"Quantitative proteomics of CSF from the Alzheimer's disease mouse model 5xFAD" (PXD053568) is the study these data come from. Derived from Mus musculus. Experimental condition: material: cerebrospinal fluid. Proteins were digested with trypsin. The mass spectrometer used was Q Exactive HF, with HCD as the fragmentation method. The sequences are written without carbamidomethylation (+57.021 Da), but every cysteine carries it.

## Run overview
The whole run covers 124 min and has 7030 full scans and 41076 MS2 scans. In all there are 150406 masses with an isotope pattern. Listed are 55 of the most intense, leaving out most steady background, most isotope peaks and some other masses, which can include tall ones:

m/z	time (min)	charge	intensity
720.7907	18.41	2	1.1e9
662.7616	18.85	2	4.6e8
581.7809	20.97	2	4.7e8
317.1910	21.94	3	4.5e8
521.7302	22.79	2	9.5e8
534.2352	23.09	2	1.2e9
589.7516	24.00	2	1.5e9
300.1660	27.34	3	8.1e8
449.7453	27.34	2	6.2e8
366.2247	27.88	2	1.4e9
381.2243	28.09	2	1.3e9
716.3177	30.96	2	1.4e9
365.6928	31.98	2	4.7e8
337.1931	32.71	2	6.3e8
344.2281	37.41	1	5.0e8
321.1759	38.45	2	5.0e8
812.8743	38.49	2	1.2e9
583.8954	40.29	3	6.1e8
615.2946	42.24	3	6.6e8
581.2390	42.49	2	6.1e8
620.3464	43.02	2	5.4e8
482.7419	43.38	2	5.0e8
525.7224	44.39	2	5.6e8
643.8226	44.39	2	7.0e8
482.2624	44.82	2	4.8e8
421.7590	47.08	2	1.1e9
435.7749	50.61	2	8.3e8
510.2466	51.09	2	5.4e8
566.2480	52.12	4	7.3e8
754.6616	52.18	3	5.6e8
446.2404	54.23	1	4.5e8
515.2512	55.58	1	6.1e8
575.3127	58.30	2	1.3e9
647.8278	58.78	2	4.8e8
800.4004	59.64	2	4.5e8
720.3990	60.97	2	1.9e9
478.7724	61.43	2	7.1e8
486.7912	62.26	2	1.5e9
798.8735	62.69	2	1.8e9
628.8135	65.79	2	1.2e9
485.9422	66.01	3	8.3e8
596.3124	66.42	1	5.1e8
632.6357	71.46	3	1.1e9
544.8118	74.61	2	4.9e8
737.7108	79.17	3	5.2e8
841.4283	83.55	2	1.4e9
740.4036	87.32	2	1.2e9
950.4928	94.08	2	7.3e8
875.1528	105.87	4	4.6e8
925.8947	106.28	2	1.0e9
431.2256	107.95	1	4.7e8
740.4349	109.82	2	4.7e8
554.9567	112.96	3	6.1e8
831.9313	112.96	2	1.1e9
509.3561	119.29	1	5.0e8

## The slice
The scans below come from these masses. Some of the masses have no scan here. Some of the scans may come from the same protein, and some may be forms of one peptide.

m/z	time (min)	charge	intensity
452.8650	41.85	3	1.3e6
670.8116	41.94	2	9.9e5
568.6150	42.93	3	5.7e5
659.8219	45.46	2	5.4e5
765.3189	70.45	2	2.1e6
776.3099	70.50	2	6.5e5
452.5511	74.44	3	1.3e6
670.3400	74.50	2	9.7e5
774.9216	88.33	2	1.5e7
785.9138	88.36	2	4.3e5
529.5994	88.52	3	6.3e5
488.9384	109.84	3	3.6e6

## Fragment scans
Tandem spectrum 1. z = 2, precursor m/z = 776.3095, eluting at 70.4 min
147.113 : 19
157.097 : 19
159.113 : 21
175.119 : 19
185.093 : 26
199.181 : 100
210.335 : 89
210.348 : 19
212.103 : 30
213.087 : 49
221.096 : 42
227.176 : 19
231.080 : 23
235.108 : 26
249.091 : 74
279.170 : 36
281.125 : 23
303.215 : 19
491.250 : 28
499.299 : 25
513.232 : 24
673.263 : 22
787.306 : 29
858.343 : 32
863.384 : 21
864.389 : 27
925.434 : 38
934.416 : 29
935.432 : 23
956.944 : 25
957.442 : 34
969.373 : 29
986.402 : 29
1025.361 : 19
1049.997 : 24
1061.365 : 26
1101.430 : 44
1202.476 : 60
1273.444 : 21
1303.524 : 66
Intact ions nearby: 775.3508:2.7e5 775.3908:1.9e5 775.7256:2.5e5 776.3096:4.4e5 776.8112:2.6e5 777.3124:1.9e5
Peak labels: y(2) 279.170, y(4) 513.232, y(5) 673.263, y(6) 787.306, y(7) 858.343, y(8) 986.402, y(9) 1101.430, y(10) 1202.476, y(11) 1303.524, b(2) 249.091, b(11) 1273.444, y(8)-NH3 969.373, b(2)-CH4SO 185.093, b(2)-H2O 231.080, a(2) 221.096
Peptide: M(+15.99)TTTDQANCPDFL plus a sodium ion in place of a proton (+21.982 Da), site not determined, 0.90

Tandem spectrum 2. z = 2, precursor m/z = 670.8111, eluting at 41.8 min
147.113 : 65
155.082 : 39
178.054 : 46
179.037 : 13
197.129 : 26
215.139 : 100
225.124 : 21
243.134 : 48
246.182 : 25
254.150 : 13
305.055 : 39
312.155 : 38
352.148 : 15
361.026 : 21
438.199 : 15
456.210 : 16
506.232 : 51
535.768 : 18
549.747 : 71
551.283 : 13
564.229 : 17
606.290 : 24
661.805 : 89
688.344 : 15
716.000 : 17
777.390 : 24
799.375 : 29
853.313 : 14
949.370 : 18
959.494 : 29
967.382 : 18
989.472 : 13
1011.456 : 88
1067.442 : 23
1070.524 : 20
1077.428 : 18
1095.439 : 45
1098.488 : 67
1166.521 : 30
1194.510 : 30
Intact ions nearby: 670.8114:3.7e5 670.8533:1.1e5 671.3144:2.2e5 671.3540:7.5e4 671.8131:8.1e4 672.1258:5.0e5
Peak labels: y(1) 147.113, y(2) 246.182, y(7) 777.390, y(9) 1011.456, y(9)(2+) 506.232, y(10) 1098.488, y(10)(2+) 549.747, y(11)(2+) 606.290, b(2) 243.134, b(5) 564.229, b(9) 967.382, b(10) 1095.439, b(11) 1194.510, b(2)-H2O 225.124, b(3)-H2O 312.155, b(9)-H2O 949.370, b(10)-H2O 1077.428, a(2) 215.139, a(10) 1067.442, a(11) 1166.521, precursor-H2O(2+) 661.805
Peptide: ELSPDGTMNQVK plus a sodium ion in place of a proton (+21.982 Da), site not determined, 0.90

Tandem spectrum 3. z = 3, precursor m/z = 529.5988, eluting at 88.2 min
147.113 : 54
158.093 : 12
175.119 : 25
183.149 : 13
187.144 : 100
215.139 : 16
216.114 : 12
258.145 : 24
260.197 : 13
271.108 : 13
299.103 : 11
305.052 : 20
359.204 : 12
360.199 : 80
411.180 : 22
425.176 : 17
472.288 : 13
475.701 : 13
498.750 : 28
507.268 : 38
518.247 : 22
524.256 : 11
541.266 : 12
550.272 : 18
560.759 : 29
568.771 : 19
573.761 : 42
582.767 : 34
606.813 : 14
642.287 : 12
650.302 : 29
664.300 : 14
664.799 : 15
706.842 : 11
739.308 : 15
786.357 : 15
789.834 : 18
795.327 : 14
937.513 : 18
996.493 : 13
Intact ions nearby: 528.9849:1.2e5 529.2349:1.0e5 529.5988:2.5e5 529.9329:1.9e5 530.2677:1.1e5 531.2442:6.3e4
Peak labels: y(1) 147.113, y(2) 260.197, y(9)(2+) 550.272, y(10)(2+) 606.813, y(9)-H2O(2+) 541.266
Peptide: NPYLPPETITYLK, carrying a calcium ion in place of two protons (+37.947 Da) at an undetermined site, 0.40

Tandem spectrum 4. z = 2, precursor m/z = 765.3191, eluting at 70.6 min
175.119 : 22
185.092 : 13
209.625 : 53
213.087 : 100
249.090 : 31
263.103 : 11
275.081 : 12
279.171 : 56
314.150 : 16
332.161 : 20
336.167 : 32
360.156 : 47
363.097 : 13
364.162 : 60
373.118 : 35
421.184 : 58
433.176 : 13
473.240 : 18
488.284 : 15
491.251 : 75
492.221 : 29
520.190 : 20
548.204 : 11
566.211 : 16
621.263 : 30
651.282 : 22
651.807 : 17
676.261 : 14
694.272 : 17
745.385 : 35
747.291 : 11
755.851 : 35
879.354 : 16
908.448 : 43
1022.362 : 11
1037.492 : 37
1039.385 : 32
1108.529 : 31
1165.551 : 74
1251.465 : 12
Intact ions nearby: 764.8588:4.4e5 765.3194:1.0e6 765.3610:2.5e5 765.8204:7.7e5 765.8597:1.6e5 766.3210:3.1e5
Against scan 1, this peptide measures about 21.98 Da lighter. The peaks in common include that scan's b(2) and y(2). Moved by the same mass: that scan's b(11) to 1251.465, y(4) to 491.251, y(5) to 651.282.
Peak labels: y(2) 279.171, y(4) 491.251, y(5) 651.282, b(2) 249.090, b(5) 566.211, b(6) 694.272, b(8) 879.354, b(9) 1039.385, b(11) 1251.465, y(4)-H2O 473.240, b(2)-CH4SO 185.092, b(4)-H2O 433.176, b(5)-H2O 548.204, b(6)-H2O 676.261, b(9)-NH3 1022.362, int. PDF 360.156, int. CPD 373.118, int. CPDF 520.190
Peptide: M(+15.99)TTTDQANCPDFL, 0.99

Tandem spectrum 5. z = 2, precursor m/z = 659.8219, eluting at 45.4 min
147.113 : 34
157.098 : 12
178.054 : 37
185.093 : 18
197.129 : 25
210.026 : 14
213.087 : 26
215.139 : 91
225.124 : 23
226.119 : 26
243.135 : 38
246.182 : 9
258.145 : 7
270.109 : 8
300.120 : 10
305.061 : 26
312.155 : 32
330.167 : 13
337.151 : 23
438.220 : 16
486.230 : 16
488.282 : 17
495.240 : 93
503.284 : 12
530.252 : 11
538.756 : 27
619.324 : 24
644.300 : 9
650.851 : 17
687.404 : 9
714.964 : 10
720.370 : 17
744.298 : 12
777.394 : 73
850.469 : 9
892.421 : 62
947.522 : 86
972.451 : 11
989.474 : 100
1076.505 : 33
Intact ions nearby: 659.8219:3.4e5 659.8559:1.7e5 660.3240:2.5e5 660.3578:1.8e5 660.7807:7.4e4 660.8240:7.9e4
Against scan 2, the neutral mass is about 21.98 Da lighter. Recurring here: scan 2's b(2), y(1), y(2) and y(7). Shifted by that mass, divided by the ion's charge: that scan's y(9) to 989.474, y(9)(2+) to 495.240, y(10) to 1076.505, y(10)(2+) to 538.756.
Peak labels: y(1) 147.113, y(2) 246.182, y(4) 488.282, y(5) 619.324, y(6) 720.370, y(7) 777.394, y(8) 892.421, y(9) 989.474, y(9)(2+) 495.240, y(10) 1076.505, y(10)(2+) 538.756, b(2) 243.135, b(3) 330.167, y(9)-NH3 972.451, y(9)-H2O(2+) 486.230, b(2)-H2O 225.124, b(3)-H2O 312.155, a(2) 215.139, int. SP-CO 157.098, int. SP 185.093, int. PD 213.087, int. PDG 270.109, int. SPD 300.120
Peptide: ELSPDGTMNQVK, 0.99
Further peaks fit a co-eluting peptide: ENKPYALNLEK, 2+, precursor 659.86. Ions: y(4) 503.284, y(6) 687.404, y(7) 850.469, y(8) 947.522

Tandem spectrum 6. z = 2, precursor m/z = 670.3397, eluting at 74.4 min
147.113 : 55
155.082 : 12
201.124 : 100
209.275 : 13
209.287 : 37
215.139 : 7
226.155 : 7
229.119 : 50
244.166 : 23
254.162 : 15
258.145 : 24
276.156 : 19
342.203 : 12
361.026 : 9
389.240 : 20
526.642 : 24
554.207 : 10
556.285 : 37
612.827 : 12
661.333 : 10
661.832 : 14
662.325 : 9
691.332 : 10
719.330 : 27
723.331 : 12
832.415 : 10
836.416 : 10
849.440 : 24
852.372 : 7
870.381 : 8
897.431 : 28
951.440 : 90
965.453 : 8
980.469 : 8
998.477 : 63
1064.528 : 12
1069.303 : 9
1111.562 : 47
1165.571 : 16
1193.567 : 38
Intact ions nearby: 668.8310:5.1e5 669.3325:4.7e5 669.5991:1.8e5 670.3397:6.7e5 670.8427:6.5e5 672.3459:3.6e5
Peak labels: none
Peptide: no peptide assigned

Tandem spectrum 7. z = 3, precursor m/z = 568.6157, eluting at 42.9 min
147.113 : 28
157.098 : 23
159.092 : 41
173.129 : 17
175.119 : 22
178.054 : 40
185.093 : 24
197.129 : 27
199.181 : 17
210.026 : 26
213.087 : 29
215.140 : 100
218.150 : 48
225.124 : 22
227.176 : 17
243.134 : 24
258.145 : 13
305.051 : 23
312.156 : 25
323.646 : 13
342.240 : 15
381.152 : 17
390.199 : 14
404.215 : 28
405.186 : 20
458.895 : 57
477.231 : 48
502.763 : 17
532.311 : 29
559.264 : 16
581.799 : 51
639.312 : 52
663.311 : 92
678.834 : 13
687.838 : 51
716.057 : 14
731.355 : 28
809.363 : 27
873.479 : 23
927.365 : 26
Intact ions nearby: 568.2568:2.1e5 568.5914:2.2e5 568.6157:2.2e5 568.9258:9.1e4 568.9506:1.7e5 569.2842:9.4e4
Against scan 5, the neutral mass is about 385.20 Da heavier. The peaks in common include scan 5's b(2) and y(1). Moved by the same mass, divided by the ion's charge: that scan's y(4) to 873.479 (y(8) here), y(9)(2+) to 687.838 (y(13)(2+) here), y(10)(2+) to 731.355 (y(14)(2+) here).
Peak labels: y(1) 147.113, y(2) 218.150, y(4) 404.215, y(5) 532.311, y(8) 873.479, y(9)(2+) 502.763, y(11)(2+) 581.799, y(12)(2+) 639.312, y(13)(2+) 687.838, y(13)(3+) 458.895, y(14)(2+) 731.355, b(2) 243.134, y(5)-NH3(2+) 258.145, y(13)-H2O(2+) 678.834, b(2)-H2O 225.124, b(3)-H2O 312.156, a(2) 215.140, int. SP-CO 157.098, int. SP 185.093, int. PD 213.087
Peptide: ELSPDGTMNQVKGEAK, 0.99

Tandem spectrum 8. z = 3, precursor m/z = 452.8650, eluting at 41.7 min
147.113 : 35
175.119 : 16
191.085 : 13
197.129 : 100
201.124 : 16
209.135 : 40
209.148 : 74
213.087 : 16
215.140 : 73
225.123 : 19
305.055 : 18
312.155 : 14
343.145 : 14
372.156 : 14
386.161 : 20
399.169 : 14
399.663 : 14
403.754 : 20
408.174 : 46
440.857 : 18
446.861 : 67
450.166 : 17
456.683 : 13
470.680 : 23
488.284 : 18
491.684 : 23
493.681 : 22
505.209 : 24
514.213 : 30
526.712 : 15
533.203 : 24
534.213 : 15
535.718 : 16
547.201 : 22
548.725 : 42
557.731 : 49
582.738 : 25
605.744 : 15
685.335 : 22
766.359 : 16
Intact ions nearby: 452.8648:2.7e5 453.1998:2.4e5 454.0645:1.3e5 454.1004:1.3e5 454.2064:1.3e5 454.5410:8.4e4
Peak labels: y(1) 147.113, y(4) 488.284, y(9)(2+) 514.213, y(9)(3+) 343.145, y(10)(2+) 557.731, y(10)(3+) 372.156, y(8)-H2O(2+) 456.683, y(9)-H2O(2+) 505.209, y(10)-H2O(2+) 548.725, b(2)-H2O 225.123, b(3)-H2O 312.155, a(2) 215.140, precursor-H2O(3+) 446.861
Peptide: ELSPDGTMNQVK with a calcium ion in place of two protons (+37.947 Da); the site is not settled, 0.40

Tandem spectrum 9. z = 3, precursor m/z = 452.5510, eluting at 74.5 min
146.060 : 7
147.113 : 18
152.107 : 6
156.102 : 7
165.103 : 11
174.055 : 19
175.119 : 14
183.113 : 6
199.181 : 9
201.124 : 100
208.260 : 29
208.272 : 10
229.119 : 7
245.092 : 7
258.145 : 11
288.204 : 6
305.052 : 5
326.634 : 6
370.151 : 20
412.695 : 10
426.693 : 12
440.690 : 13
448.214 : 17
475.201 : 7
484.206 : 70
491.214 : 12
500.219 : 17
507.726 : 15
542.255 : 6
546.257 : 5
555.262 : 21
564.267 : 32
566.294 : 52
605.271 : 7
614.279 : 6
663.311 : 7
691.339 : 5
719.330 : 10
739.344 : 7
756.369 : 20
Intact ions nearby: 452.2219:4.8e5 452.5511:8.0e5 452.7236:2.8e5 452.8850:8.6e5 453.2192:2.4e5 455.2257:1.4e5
Peak labels: y(1) 147.113, y(9)(2+) 507.726, y(10)(2+) 564.267, b(2) 229.119, y(2)-H2O 258.145, y(10)-H2O(2+) 555.262, a(2) 201.124
Peptide: DILTSNGIDIEK, carrying a calcium ion in place of two protons (+37.947 Da) at an undetermined site, 0.35

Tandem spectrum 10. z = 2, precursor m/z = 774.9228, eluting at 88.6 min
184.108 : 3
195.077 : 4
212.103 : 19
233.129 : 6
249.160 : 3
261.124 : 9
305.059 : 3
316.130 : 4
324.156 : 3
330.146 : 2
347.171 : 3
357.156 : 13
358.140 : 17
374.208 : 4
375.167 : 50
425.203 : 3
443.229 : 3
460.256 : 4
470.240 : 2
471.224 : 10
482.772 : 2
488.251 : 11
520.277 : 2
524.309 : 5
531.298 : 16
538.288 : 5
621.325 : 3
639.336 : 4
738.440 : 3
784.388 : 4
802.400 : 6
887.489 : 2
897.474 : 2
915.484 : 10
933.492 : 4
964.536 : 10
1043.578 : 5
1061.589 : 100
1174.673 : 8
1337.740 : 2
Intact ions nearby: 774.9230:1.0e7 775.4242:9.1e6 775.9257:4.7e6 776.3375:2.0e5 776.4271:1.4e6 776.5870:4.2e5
Peak labels: y(4) 524.309, y(6) 738.440, y(8) 964.536, y(8)(2+) 482.772, y(9) 1061.589, y(9)(2+) 531.298, y(10) 1174.673, y(11) 1337.740, b(2) 212.103, b(3) 375.167, b(4) 488.251, y(9)-H2O 1043.578, b(2)-NH3 195.077, b(3)-H2O 357.156, b(3)-NH3 358.140, b(4)-H2O 470.240, b(4)-NH3 471.224, a(2) 184.108, a(3) 347.171, a(4) 460.256, int. PY-CO 233.129, int. PY 261.124, int. PPE 324.156, int. PYL 374.208, int. PPET 425.203, int. PPETI 538.288, int. PPETIT 639.336
Peptide: NPYLPPETITYLK, 0.99

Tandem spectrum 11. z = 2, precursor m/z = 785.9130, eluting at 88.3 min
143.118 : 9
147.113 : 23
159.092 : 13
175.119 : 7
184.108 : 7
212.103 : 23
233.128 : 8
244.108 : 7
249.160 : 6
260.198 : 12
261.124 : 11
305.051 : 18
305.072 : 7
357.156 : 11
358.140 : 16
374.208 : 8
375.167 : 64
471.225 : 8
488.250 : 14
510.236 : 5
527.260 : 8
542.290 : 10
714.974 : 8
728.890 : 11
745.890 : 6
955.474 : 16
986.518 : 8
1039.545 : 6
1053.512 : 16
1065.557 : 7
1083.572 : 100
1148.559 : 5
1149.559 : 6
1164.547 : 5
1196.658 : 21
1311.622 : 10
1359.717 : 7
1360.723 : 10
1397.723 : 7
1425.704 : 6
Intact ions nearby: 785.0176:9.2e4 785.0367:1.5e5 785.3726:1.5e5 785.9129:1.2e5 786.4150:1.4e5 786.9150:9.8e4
Against scan 10, the neutral mass is about 21.98 Da heavier. Shared peaks include that scan's b(2), b(3) and b(4). Moved by the same mass, divided by the ion's charge: that scan's y(8) to 986.518, y(9) to 1083.572, y(9)(2+) to 542.290, y(10) to 1196.658, y(11) to 1359.717.
Peak labels: y(1) 147.113, y(2) 260.198, y(8) 986.518, y(9) 1083.572, y(9)(2+) 542.290, y(10) 1196.658, y(11) 1359.717, y(12)(2+) 728.890, b(2) 212.103, b(3) 375.167, b(4) 488.250, b(10) 1148.559, b(11) 1311.622, y(9)-H2O 1065.557, b(3)-H2O 357.156, b(3)-NH3 358.140, b(4)-NH3 471.225, a(2) 184.108, int. PY-CO 233.128, int. PY 261.124, int. PYL 374.208, b(10)+i 1149.559, y(11)+i 1360.723
Peptide: NPYLPPETITYLK with a sodium ion in place of a proton (+21.982 Da); the site is not settled, 0.90

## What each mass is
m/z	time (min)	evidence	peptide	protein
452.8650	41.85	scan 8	ELSPDGTMNQVK, carrying a calcium ion in place of two protons (+37.947 Da) at an undetermined site (only a guess)	Apod, if the peptide is right
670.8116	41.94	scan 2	ELSPDGTMNQVK plus a sodium ion in place of a proton (+21.982 Da), site not determined	Apod
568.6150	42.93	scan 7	ELSPDGTMNQVKGEAK	Apod
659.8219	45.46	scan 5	ELSPDGTMNQVK	Apod
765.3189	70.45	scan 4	M(+15.99)TTTDQANCPDFL	Apod
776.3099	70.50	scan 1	M(+15.99)TTTDQANCPDFL and a sodium ion in place of a proton (+21.982 Da), position not fixed by the fragments	Apod
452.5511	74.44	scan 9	DILTSNGIDIEK + a calcium ion in place of two protons (+37.947 Da) (site open) (only a guess)	Apod, if the peptide is right
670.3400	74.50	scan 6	unknown	-
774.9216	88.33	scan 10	NPYLPPETITYLK	Apod
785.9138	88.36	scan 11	NPYLPPETITYLK with a sodium ion in place of a proton (+21.982 Da) (unlocalised)	Apod
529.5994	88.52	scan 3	NPYLPPETITYLK, carrying a calcium ion in place of two protons (+37.947 Da) at an undetermined site (only a guess)	Apod, if the peptide is right
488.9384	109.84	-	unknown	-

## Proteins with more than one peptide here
- Scans 1, 2, 4, 5, 7, 10 and 11: 4 peptides of Apolipoprotein D (Apod, P51910). These scans cover residues 80-95, 152-164 and 177-189 of its 189 residues. Scans 3, 8 and 9 may belong here too.